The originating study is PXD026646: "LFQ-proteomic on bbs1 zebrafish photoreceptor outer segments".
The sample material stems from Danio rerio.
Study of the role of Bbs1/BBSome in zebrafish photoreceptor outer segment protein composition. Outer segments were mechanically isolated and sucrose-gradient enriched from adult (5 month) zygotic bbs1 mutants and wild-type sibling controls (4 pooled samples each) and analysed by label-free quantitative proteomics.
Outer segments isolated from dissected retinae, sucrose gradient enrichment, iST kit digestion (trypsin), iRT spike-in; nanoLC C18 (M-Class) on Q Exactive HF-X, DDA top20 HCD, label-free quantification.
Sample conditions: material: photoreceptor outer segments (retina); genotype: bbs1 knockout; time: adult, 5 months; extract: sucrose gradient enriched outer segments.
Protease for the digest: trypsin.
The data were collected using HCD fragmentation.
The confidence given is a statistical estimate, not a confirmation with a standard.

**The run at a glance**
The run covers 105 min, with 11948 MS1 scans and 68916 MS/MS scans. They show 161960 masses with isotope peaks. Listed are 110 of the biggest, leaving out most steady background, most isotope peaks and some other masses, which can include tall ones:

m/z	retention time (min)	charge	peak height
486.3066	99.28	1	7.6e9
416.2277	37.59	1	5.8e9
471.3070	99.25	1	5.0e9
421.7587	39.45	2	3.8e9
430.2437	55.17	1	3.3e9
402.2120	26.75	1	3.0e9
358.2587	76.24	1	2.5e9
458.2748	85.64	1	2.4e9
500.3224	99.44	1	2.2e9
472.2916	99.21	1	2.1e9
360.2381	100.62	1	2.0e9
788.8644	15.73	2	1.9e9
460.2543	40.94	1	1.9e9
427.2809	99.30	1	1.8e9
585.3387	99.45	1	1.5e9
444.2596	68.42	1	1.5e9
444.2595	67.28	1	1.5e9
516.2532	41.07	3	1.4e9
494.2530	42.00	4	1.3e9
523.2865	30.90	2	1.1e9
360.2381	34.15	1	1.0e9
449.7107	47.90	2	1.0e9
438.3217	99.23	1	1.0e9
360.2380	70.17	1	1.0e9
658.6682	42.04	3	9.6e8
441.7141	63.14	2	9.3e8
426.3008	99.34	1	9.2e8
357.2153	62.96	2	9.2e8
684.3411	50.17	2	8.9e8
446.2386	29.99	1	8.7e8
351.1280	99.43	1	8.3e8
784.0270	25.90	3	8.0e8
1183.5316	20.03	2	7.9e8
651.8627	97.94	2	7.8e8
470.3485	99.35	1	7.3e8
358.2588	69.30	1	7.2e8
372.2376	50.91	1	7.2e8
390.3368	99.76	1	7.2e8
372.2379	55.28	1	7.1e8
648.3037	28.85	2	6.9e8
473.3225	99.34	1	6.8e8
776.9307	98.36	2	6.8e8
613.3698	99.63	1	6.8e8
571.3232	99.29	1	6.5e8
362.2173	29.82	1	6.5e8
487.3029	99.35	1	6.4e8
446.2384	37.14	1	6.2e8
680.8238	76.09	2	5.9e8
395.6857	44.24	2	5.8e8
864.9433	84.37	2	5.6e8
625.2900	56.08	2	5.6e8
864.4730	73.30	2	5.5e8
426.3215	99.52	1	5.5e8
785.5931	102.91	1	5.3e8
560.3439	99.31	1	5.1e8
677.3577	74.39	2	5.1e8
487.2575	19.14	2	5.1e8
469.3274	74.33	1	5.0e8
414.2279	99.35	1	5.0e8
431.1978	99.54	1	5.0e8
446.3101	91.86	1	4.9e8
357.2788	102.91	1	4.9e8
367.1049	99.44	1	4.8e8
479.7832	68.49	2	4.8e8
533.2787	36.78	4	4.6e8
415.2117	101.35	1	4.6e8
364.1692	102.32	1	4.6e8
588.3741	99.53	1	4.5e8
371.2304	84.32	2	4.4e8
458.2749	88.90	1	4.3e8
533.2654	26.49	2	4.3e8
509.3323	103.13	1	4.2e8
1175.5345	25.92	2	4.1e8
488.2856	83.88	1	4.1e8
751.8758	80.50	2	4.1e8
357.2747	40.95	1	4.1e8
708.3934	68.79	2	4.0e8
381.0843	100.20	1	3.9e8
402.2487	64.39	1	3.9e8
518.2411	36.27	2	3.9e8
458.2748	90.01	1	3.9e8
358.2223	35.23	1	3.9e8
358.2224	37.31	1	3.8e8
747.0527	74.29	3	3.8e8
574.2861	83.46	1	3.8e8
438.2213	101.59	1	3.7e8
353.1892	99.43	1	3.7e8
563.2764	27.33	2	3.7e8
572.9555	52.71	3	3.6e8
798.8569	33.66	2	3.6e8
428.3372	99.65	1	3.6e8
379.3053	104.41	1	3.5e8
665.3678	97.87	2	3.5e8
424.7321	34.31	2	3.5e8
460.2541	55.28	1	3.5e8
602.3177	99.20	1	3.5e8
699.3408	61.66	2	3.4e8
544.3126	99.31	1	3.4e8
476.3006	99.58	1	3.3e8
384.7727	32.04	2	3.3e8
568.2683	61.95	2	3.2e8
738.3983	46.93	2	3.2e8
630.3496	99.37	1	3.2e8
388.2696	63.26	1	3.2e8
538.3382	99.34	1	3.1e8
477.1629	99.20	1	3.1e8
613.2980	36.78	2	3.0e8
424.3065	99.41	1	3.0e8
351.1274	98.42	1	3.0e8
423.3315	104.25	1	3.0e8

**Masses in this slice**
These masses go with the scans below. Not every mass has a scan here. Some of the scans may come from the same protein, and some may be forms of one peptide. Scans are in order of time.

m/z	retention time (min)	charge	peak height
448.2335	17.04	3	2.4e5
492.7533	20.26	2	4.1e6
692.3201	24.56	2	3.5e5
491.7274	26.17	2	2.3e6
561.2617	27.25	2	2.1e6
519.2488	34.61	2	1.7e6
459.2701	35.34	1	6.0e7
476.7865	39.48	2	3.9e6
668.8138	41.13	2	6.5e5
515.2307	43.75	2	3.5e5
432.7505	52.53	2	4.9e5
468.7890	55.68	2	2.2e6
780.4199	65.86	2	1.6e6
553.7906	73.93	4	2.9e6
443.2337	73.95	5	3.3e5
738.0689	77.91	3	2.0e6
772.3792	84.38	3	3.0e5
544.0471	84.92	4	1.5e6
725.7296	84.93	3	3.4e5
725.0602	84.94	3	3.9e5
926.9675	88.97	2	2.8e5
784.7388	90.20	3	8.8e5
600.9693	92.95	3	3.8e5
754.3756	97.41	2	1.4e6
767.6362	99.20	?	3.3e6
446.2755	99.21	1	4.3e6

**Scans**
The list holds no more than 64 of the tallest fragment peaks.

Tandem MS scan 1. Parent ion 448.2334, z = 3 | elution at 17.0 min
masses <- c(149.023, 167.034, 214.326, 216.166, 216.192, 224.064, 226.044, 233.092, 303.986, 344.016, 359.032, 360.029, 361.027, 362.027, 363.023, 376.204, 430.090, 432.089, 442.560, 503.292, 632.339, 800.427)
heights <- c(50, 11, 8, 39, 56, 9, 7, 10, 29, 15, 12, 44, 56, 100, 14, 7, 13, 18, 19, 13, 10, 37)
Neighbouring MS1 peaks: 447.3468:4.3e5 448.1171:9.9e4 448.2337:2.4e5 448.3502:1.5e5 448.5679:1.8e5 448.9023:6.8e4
Rank 1: YNHKPAETNLR - fairly confident
From: Glutamine synthetase (glulb, Q7ZVF2)
Annotated peaks: y4 at 503.292 | y5 at 632.339 | y7 at 800.427 | p-17^3 at 442.560

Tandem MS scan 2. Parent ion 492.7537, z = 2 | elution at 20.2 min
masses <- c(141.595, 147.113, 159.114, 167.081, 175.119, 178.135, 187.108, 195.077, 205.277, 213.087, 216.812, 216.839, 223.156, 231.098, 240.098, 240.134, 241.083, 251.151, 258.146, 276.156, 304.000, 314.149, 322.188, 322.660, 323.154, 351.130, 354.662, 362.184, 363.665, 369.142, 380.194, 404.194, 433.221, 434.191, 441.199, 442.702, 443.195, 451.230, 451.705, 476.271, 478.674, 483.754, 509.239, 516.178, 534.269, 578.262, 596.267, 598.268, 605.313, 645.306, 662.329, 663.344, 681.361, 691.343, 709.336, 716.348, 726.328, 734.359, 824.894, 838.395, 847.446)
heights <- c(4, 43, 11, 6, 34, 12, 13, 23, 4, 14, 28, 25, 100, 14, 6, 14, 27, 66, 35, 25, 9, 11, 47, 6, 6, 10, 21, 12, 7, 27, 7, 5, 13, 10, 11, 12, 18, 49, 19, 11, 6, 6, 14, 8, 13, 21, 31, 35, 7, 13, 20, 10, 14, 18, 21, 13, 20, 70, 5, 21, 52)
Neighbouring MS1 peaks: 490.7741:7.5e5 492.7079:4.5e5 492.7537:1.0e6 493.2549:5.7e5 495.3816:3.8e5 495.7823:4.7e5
Rank 1: HIEESIEK - confident
From: Glutamine synthetase (glulb, Q7ZVF2)
Annotated peaks: y1 at 147.113 | y2 at 276.156 | y4 at 476.271 | y5 at 605.313 | y6 at 734.359 | y7 at 847.446 | b2 at 251.151 | b3 at 380.194 | b4 at 509.239 | b5 at 596.267 | b7 at 838.395 | y2-18 at 258.146 | y6-18 at 716.348 | b3-18 at 362.184 | b5-18 at 578.262 | b6-18 at 691.343 | a2 at 223.156 | p-18^2 at 483.754

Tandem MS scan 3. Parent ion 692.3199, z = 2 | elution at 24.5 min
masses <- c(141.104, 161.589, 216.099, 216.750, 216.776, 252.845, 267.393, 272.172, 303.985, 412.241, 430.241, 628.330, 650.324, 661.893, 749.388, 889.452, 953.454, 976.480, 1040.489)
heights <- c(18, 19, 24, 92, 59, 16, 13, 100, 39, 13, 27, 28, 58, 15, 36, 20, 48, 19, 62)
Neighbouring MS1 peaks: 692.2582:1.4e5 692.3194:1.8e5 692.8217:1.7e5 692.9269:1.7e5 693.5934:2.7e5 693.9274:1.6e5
Rank 1: GASQSGM(ox)VGYGTPR - confident
From: Transgelin-3 (tagln3a, A2BEV4)
Annotated peaks: y2 at 272.172 | y4 at 430.241 | y6 at 650.324 | y7 at 749.388 | y9 at 953.454 | y10 at 1040.489 | b3 at 216.099 | y9-64 at 889.452

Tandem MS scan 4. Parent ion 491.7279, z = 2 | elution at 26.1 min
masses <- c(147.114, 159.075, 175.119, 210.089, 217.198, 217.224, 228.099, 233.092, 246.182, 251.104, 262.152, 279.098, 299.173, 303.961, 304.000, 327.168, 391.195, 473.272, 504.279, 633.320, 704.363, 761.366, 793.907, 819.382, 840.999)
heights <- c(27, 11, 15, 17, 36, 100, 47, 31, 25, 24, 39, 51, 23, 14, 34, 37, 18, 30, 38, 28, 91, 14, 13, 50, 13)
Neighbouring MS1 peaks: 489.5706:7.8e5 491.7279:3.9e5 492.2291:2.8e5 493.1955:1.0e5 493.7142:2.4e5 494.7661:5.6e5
Rank 1: YDAELESR - confident
From: Transgelin-3 (tagln3a, A2BEV4)
Annotated peaks: y1 at 175.119 | y2 at 262.152 | y3 at 391.195 | y4 at 504.279 | y5 at 633.320 | y6 at 704.363 | y7 at 819.382 | b2 at 279.098 | a2 at 251.104

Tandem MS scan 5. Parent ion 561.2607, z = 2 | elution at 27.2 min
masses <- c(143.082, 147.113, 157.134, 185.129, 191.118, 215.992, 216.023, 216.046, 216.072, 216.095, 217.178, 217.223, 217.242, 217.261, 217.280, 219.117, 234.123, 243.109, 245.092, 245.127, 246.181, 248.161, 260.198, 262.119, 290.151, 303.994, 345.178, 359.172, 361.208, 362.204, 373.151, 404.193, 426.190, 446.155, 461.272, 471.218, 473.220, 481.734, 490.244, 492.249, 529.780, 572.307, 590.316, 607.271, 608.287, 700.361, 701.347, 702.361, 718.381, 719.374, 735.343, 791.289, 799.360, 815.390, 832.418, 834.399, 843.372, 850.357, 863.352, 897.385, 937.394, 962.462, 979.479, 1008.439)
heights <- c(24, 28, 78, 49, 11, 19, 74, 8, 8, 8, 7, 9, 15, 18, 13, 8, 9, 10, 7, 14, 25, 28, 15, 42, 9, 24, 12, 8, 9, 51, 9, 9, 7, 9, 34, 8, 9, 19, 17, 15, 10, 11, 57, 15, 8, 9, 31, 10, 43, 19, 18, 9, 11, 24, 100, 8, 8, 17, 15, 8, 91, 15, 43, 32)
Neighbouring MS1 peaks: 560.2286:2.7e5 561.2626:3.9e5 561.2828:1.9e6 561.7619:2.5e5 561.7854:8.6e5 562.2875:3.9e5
Rank 1: LASDQDMDVK - confident
From: Protein phosphatase 2, regulatory subunit A, beta a (ppp2r1ba, A5PMV7)
Annotated peaks: y1 at 147.113 | y2 at 246.181 | y3 at 361.208 | y4 at 492.249 | y5 at 607.271 | y6 at 735.343 | y7 at 850.357 | y8 at 937.394 | y9 at 1008.439 | b2 at 185.129 | a2 at 157.134 | int(SDQD) at 446.155
Apparently also in the isolation window: AAFNQEVNTK/2 at m/z 561.28, with b2 at 143.082 | y2 at 248.161 | b3 at 290.151 | y3 at 362.204 | b4 at 404.193 | y4 at 461.272 | y5 at 590.316 | y7 at 832.418 | y8 at 979.479

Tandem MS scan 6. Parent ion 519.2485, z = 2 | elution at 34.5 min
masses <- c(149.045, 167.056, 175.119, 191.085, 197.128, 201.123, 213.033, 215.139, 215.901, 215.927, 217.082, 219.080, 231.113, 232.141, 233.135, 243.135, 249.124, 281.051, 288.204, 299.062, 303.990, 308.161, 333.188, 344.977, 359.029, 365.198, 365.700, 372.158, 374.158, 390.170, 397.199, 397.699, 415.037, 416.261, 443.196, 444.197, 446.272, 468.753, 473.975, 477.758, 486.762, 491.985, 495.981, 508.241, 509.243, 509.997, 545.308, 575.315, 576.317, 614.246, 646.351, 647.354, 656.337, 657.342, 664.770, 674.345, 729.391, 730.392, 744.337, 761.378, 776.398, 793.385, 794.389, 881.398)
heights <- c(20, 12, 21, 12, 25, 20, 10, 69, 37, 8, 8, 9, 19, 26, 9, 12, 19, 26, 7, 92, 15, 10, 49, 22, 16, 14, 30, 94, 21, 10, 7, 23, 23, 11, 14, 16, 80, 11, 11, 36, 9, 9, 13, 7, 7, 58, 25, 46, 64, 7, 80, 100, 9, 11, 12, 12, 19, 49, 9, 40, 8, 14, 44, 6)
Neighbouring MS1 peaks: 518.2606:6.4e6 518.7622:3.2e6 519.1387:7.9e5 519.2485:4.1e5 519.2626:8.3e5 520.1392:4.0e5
Rank 1: EFSEEQLR - fairly confident
From: Transgelin-3 (tagln3a, A2BEV4)
Annotated peaks: y1 at 175.119 | y2 at 288.204 | y3 at 416.261 | y4 at 545.308 | y5 at 674.345 | y6 at 761.378 | y5-18 at 656.337 | a2 at 249.124
Apparently also in the isolation window: EIM(ox)AELTGR/2 at m/z 518.26, with y2 at 232.141 | b2 at 243.135 | y3 at 333.188 | b3 at 390.170 | y4 at 446.272 | y5 at 575.315 | y6 at 646.351 | y7 at 793.385

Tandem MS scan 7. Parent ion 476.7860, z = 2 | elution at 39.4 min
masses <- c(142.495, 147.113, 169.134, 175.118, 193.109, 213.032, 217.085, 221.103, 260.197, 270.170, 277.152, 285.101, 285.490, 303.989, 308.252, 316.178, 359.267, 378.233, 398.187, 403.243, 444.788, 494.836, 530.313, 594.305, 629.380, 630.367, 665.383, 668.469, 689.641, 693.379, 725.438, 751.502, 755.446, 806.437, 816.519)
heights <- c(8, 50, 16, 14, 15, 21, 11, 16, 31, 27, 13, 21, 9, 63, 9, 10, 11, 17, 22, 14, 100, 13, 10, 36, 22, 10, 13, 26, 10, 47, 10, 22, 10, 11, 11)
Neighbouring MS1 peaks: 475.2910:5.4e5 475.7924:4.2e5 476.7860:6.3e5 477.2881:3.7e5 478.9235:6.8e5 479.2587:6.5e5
Rank 1: HM(ox)LPVVLK - confident
From: Protein phosphatase 2, regulatory subunit A, beta a (ppp2r1ba, A5PMV7)
Annotated peaks: y1 at 147.113 | y2 at 260.197 | y3 at 359.267 | y6 at 668.469 | b2 at 285.101 | b3 at 398.187 | b5 at 594.305 | b6 at 693.379 | y7-64 at 751.502 | b2-64 at 221.103 | b6-64 at 629.380 | a6 at 665.383 | p-64^2 at 444.788

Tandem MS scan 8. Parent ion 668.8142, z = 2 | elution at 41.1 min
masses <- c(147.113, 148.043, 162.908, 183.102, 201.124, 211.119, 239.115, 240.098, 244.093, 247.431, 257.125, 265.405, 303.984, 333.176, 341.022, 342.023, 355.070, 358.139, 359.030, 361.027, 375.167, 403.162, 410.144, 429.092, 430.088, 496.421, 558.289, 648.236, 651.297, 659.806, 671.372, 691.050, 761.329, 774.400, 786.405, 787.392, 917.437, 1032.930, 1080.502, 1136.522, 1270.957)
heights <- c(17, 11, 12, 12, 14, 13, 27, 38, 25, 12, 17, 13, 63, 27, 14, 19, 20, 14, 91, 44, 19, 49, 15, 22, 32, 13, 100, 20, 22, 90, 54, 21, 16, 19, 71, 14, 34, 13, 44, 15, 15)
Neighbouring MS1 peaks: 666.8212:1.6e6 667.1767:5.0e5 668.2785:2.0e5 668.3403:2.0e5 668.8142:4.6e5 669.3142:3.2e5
Rank 1: QQYMDLPQGEK - confident
From: Glutamine synthetase (glulb, Q7ZVF2)
Annotated peaks: y1 at 147.113 | y3 at 333.176 | y5 at 558.289 | y6 at 671.372 | y7 at 786.405 | y8 at 917.437 | y9 at 1080.502 | b2 at 257.125 | b2-18 at 239.115 | b2-17 at 240.098 | b3-17 at 403.162 | b6-18 at 761.329 | p-18^2 at 659.806

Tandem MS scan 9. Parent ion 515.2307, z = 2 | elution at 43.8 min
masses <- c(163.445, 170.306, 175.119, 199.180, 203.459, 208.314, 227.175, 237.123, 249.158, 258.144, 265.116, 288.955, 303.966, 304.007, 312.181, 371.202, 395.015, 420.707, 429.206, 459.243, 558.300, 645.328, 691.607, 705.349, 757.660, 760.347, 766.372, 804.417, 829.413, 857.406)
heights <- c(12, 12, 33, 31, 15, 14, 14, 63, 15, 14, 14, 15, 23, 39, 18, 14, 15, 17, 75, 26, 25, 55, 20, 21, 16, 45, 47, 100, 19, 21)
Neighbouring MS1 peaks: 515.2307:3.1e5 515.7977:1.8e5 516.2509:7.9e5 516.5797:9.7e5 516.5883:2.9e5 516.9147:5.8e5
Rank 1: GDPDWFHR - confident
From: Transgelin-3 (tagln3a, A2BEV4)
Annotated peaks: y1 at 175.119 | y2 at 312.181 | y3 at 459.243 | y4 at 645.328 | y5 at 760.347 | y6 at 857.406 | y6^2 at 429.206

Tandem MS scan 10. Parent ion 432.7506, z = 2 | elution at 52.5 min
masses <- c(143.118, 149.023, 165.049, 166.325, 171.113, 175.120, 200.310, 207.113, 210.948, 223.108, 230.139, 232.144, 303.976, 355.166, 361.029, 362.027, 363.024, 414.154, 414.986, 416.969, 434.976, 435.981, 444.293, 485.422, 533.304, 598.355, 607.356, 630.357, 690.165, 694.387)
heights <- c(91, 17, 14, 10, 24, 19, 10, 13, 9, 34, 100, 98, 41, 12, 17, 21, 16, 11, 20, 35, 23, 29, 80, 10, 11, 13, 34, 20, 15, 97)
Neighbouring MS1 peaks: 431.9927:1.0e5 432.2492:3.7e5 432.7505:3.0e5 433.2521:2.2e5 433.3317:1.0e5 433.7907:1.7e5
Rank 1: GLSYGVLR - tentative; alternatively GLSYGVIR - tentative
I/L variants: identical fragment masses.
From: NADH-ubiquinone oxidoreductase chain 6 (mt-nd6, Q9MIX9)
Annotated peaks for the leading candidate: y1 at 175.120 | y4 at 444.293 | y5 at 607.356 | y6 at 694.387 | b2 at 171.113 | a2 at 143.118

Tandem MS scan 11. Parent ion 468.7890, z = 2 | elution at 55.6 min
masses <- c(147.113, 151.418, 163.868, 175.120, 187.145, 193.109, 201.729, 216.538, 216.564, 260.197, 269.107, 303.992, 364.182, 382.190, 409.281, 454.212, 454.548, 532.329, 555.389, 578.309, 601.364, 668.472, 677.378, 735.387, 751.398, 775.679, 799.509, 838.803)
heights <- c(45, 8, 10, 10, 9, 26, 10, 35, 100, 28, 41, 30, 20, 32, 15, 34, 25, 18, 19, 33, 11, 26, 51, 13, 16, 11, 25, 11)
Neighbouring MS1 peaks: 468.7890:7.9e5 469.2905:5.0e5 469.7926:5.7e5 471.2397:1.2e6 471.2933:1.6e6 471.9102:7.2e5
Relative to scan 7, this peptide measures about 15.99 Da lighter. Shared peaks include that scan's y1, y2 and y6. Shifted by that mass: that scan's b2 to 269.107, b3 to 382.190, b5 to 578.309, b6 to 677.378.
Rank 1: HMLPVVLK - confident
From: Protein phosphatase 2, regulatory subunit A, beta a (ppp2r1ba, A5PMV7)
Annotated peaks: y1 at 147.113 | y2 at 260.197 | y5 at 555.389 | y6 at 668.472 | y7 at 799.509 | b2 at 269.107 | b3 at 382.190 | b5 at 578.309 | b6 at 677.378 | b3-18 at 364.182 | int(LPVV) at 409.281

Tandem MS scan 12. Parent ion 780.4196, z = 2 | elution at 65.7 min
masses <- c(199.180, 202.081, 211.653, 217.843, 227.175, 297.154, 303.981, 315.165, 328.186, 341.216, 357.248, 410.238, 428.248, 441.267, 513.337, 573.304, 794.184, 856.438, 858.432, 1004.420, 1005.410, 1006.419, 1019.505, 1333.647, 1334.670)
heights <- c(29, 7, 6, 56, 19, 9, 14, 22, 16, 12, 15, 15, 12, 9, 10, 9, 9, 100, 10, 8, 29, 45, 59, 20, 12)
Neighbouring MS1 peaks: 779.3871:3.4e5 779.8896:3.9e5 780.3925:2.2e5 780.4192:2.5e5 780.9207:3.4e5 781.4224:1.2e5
Rank 1: LINSLYPSGEEPIK - fairly confident
From: Transgelin-3 (tagln3a, A2BEV4)
Annotated peaks: y3 at 357.248 | y8 at 856.438 | y9 at 1019.505 | y12 at 1333.647 | b2 at 227.175 | b3 at 341.216 | b4 at 428.248 | b4-18 at 410.238 | a2 at 199.180 | int(NS) at 202.081 | int(INS-18) at 297.154 | int(INS) at 315.165

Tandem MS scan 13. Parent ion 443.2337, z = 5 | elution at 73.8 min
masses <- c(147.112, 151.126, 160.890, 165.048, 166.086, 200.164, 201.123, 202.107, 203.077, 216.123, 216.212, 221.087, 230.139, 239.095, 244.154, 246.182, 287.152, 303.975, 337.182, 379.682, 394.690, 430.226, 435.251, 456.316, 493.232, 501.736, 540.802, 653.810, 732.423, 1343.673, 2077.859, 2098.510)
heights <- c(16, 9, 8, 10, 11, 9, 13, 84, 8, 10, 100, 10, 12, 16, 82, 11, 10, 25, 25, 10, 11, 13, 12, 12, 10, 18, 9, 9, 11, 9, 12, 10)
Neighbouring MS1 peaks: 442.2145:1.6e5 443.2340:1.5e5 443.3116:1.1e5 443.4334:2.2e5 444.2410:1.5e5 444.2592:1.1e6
Rank 1: ISHEHSPVDLEVHFEPLVK - fairly confident
From: Protein phosphatase 2, regulatory subunit A, beta a (ppp2r1ba, A5PMV7)
Annotated peaks: y1 at 147.112 | y2 at 246.182 | y4 at 456.316 | y6 at 732.423 | y7^2 at 435.251 | b2 at 201.123 | b7^2 at 394.690 | b9^2 at 501.736 | b12 at 1343.673

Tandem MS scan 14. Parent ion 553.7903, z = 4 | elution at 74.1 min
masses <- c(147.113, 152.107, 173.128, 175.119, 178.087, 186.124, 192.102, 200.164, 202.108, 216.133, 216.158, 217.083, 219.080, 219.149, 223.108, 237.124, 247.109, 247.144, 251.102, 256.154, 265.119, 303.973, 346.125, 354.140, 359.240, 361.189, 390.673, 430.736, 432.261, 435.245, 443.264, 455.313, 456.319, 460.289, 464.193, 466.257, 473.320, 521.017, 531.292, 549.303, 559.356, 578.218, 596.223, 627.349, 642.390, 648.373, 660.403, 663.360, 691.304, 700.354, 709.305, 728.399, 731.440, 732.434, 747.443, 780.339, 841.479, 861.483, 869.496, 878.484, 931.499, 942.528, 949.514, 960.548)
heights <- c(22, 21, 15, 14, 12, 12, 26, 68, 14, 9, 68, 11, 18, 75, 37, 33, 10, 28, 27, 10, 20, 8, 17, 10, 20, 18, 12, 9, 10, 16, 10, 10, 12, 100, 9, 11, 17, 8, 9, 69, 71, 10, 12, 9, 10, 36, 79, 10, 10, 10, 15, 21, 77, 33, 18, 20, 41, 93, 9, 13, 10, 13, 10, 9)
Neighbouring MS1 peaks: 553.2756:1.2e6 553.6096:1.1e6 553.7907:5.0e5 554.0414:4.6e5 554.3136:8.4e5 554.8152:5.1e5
The same neutral mass as scan 13, in a different charge state and at about the same time. Recurring here: that scan's y1, y4, y6 and y7^2.
Rank 1: ISHEHSPVDLEVHFEPLVK - fairly confident
From: Protein phosphatase 2, regulatory subunit A, beta a (ppp2r1ba, A5PMV7)
Annotated peaks: y1 at 147.113 | y4 at 456.319 | y6 at 732.434 | y7 at 869.496 | y7^2 at 435.245 | y9^2 at 549.303 | y11^2 at 663.360 | y18^3 at 700.354 | b6 at 691.304 | a2 at 173.128

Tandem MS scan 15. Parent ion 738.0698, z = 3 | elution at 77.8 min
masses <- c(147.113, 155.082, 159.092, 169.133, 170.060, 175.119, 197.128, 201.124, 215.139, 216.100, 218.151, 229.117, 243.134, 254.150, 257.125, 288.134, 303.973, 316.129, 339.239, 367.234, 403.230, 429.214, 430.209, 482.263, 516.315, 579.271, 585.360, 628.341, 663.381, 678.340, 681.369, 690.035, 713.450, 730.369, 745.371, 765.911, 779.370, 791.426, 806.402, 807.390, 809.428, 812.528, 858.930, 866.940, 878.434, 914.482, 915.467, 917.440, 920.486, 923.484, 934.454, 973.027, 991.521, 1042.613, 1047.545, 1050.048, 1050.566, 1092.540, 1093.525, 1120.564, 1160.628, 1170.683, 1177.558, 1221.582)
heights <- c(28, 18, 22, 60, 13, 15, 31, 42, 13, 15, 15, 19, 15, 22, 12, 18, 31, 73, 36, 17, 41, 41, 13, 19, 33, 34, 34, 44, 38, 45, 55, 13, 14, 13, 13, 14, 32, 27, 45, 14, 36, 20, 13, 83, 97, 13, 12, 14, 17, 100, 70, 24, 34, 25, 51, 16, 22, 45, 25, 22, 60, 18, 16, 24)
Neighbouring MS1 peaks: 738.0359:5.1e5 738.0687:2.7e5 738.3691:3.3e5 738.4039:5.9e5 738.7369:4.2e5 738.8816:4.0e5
Rank 1: IGPVLDSSC(cam)LQTEVKPVLEK - confident
From: Protein phosphatase 2, regulatory subunit A, beta a (ppp2r1ba, A5PMV7)
Annotated peaks: y1 at 147.113 | y5 at 585.360 | y6 at 713.450 | y7 at 812.528 | y9 at 1042.613 | y10 at 1170.683 | y13^2 at 765.911 | y14^2 at 809.428 | y15^2 at 866.940 | y16^2 at 923.484 | y17^2 at 973.027 | y18^3 at 681.369 | y19^2 at 1050.048 | b4 at 367.234 | y16-18^2 at 914.482 | a4 at 339.239 | int(GPV) at 254.150
Apparently also in the isolation window: WELLQQVDTSTR/2 at m/z 738.38, with y1 at 175.119 | b2 at 316.129 | b3 at 429.214 | y5 at 579.271 | y6 at 678.340 | y7 at 806.402 | y8 at 934.454 | y9 at 1047.545 | y10 at 1160.628

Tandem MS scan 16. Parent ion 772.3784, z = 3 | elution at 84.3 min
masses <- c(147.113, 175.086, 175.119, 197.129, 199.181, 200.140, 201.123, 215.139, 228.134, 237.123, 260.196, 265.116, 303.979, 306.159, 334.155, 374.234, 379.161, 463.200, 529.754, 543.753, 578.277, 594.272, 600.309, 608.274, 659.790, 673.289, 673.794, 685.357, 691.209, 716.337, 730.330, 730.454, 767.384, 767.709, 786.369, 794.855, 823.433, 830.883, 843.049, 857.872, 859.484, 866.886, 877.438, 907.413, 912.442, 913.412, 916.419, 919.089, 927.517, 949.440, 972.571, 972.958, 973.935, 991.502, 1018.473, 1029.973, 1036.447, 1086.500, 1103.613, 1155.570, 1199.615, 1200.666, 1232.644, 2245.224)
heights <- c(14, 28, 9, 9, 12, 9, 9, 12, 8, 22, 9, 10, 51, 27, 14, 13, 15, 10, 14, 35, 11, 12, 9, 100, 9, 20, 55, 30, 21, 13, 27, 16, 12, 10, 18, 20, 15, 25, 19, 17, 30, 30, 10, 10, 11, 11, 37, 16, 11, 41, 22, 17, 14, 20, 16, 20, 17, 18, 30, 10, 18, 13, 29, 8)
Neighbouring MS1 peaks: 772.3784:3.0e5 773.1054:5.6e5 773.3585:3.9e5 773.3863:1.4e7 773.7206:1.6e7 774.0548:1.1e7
Rank 1: no reliable match

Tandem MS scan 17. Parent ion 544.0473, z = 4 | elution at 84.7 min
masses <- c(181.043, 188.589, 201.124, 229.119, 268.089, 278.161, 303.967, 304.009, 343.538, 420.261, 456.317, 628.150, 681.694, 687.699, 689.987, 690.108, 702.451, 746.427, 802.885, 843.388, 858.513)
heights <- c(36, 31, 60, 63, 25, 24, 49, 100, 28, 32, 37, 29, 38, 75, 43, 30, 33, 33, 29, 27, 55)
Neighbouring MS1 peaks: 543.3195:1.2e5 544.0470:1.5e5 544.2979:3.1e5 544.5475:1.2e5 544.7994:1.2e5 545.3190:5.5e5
Rank 1: ISQEHSPVDLEVHFVPLVK - fairly confident
From: a variant or close relative of Protein phosphatase 2, regulatory subunit A, beta a (ppp2r1ba, A5PMV7)
Annotated peaks: y4 at 456.317 | y6 at 702.451 | y7^2 at 420.261 | y13^2 at 746.427 | b2 at 201.124

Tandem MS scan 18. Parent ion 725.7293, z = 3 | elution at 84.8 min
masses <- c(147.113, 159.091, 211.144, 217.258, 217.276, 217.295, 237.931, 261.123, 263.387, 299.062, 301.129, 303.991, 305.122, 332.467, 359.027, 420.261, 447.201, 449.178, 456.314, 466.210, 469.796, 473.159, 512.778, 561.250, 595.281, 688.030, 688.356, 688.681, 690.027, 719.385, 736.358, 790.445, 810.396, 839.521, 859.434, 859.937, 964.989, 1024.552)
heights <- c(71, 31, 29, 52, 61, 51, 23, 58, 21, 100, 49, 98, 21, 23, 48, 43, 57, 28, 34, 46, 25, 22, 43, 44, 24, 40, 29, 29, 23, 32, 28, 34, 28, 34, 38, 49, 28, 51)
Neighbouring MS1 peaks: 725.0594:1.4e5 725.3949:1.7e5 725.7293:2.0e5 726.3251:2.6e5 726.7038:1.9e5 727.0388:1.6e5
Rank 1: ISQEHSPVDLEVHFVPLVK via the M+2 peak - leaning
From: a variant or close relative of Protein phosphatase 2, regulatory subunit A, beta a (ppp2r1ba, A5PMV7), if the peptide is right
Annotated peaks: y1 at 147.113 | y4 at 456.314 | y7 at 839.521 | y7^2 at 420.261 | y8^2 at 469.796 | b5 at 595.281 | b13^2 at 736.358 | b15^2 at 859.434 | p-17^3 at 719.385 | b15^2+i at 859.937

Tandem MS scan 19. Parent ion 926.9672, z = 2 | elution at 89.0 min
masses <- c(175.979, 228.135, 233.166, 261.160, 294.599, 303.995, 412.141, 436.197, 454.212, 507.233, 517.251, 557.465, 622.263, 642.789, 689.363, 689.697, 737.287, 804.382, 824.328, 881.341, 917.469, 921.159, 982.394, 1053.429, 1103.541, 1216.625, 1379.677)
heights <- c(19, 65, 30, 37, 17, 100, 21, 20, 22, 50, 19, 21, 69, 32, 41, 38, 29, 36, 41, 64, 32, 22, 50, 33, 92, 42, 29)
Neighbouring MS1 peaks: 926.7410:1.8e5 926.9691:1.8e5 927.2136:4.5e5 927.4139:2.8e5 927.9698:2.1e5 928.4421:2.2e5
Rank 1: VQVM(ox)YIWIDGTGEGLR - fairly confident
From: Glutamine synthetase (glulb, Q7ZVF2)
Annotated peaks: y7 at 689.363 | y8 at 804.382 | y9 at 917.469 | y10 at 1103.541 | y11 at 1216.625 | b2 at 228.135 | b12 at 1379.677

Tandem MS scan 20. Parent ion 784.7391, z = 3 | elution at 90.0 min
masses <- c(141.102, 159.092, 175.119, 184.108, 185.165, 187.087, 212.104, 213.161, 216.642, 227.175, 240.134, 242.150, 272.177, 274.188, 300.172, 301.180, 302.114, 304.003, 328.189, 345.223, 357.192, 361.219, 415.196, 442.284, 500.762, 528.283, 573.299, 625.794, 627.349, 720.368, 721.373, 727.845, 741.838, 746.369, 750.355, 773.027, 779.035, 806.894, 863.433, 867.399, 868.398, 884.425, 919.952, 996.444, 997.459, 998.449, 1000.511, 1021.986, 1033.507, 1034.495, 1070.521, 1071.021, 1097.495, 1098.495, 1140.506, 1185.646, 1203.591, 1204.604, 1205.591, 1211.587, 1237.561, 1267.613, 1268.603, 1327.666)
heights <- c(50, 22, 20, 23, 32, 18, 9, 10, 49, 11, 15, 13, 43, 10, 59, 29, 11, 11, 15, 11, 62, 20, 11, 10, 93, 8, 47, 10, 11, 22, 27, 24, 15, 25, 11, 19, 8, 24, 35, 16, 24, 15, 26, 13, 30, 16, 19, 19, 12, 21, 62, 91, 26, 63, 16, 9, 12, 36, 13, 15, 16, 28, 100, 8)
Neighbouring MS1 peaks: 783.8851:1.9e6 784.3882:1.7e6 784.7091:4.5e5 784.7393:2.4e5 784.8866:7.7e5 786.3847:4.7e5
Rank 1: LVDWILIQC(cam)GDDLQRPEPGK - fairly confident
From: Transgelin-3 (tagln3a, A2BEV4)
Annotated peaks: y11 at 1211.587 | y13^2 at 750.355 | y14^2 at 806.894 | y15^2 at 863.433 | y18^2 at 1070.521 | b2 at 213.161 | b3 at 328.189 | b5 at 627.349 | y13-17^2 at 741.838 | a2 at 185.165 | W immonium at 159.092 | y18^2+i at 1071.021
Apparently also in the isolation window: LWGLTEM(ox)FPDSVR/2 at m/z 783.88, with y1 at 175.119 | y2 at 274.188 | b2 at 300.172 | b3 at 357.192 | y3 at 361.219 | y5 at 573.299 | y6 at 720.368 | y7 at 867.399 | y8 at 996.444 | y9 at 1097.495

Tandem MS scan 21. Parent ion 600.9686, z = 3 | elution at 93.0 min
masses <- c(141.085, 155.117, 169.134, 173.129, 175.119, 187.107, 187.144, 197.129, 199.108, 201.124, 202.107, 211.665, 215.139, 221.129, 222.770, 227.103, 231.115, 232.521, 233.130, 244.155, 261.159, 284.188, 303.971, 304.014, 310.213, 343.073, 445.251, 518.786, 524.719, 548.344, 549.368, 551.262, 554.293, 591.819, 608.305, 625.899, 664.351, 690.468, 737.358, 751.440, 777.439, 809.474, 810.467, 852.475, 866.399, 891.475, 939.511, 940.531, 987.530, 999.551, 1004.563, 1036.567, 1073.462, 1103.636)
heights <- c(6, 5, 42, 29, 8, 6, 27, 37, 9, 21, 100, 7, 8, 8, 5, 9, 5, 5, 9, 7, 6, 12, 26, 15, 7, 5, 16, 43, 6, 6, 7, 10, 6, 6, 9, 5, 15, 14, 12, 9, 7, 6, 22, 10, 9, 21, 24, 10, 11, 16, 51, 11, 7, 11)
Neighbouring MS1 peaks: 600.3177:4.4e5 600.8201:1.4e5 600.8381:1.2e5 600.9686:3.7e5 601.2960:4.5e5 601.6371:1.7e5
Rank 1: ISQFLQFAEEYGVNR - fairly confident
From: Transgelin-3 (tagln3a, A2BEV4)
Annotated peaks: y1 at 175.119 | y4 at 445.251 | y6 at 737.358 | y7 at 866.399 | b2 at 201.124 | a2 at 173.129

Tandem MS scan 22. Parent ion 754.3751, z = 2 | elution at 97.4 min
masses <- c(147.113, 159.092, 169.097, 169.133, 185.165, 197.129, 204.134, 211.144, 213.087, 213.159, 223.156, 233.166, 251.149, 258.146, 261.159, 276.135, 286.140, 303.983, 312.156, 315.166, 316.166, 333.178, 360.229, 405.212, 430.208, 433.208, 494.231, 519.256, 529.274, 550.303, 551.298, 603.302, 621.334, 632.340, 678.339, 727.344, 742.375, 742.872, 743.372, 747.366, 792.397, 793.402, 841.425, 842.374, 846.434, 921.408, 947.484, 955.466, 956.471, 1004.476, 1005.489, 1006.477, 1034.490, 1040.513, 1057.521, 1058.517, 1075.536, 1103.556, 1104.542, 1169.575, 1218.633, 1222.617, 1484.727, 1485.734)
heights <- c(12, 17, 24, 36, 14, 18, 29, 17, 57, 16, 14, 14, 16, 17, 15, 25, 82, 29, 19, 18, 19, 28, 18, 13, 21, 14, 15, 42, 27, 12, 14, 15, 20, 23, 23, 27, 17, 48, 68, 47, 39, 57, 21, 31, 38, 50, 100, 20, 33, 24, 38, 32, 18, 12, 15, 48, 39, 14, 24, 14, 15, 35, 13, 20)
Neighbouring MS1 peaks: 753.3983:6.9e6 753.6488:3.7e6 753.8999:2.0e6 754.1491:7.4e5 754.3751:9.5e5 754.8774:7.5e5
Rank 1: GDIFQTVDLWEGK - confident
From: Transgelin-3 (tagln3a, A2BEV4)
Annotated peaks: y1 at 147.113 | y2 at 204.134 | y3 at 333.178 | y4 at 519.256 | y5 at 632.340 | y6 at 747.366 | y7 at 846.434 | y8 at 947.484 | y9 at 1075.536 | y10 at 1222.617 | b3 at 286.140 | b4 at 433.208 | y3-18 at 315.166 | y9-17 at 1058.517 | y9-18^2 at 529.274 | y10-17^2 at 603.302 | b7-18 at 743.372 | a3 at 258.146 | a4 at 405.212 | int(IF-28) at 233.166 | int(IF) at 261.159 | int(FQ) at 276.135 | W immonium at 159.092

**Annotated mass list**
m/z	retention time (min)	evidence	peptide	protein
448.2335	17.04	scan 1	YNHKPAETNLR	glulb
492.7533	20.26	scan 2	HIEESIEK	glulb
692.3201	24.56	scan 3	GASQSGM(ox)VGYGTPR	tagln3a
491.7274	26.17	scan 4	YDAELESR	tagln3a
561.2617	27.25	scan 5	LASDQDMDVK	ppp2r1ba
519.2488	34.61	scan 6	EFSEEQLR	tagln3a
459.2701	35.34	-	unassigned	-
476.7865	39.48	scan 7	HM(ox)LPVVLK	ppp2r1ba
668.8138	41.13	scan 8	QQYMDLPQGEK	glulb
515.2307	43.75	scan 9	GDPDWFHR	tagln3a
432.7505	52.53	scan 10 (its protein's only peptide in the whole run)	GLSYGVLR (I or L uncertain)	mt-nd6 (rests on one peptide)
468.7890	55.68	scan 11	HMLPVVLK	ppp2r1ba
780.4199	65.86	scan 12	LINSLYPSGEEPIK	tagln3a
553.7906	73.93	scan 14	ISHEHSPVDLEVHFEPLVK	ppp2r1ba
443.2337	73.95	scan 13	ISHEHSPVDLEVHFEPLVK	ppp2r1ba
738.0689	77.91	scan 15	IGPVLDSSC(cam)LQTEVKPVLEK	ppp2r1ba
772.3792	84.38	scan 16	unassigned	-
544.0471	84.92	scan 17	ISQEHSPVDLEVHFVPLVK	a variant or close relative of ppp2r1ba
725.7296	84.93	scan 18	ISQEHSPVDLEVHFVPLVK via the M+2 peak (uncertain)	a variant or close relative of ppp2r1ba, if the peptide is right
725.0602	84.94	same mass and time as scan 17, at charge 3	ISQEHSPVDLEVHFVPLVK	a variant or close relative of ppp2r1ba
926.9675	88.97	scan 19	VQVM(ox)YIWIDGTGEGLR	glulb
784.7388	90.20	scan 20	LVDWILIQC(cam)GDDLQRPEPGK	tagln3a
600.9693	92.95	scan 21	ISQFLQFAEEYGVNR	tagln3a
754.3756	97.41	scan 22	GDIFQTVDLWEGK	tagln3a
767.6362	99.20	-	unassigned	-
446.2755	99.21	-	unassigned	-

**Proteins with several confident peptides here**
- Scans 1, 2, 8 and 19: 4 peptides of Glutamine synthetase (glulb, Q7ZVF2). These scans cover residues 15-41, 104-114 and 269-276 of its 372 residues.
- Scans 3, 4, 6, 9, 12, 20, 21 and 22: 8 peptides of Transgelin-3 (tagln3a, A2BEV4). These scans cover residues 22-49, 65-78, 93-120, 146-153, 161-168 and 183-196 of its 213 residues.
- Scans 5, 7, 11, 13, 14, 15 and 17: 5 peptides of Protein phosphatase 2, regulatory subunit A, beta a (ppp2r1ba, A5PMV7) or of its close relatives. Scan 18 may belong here too.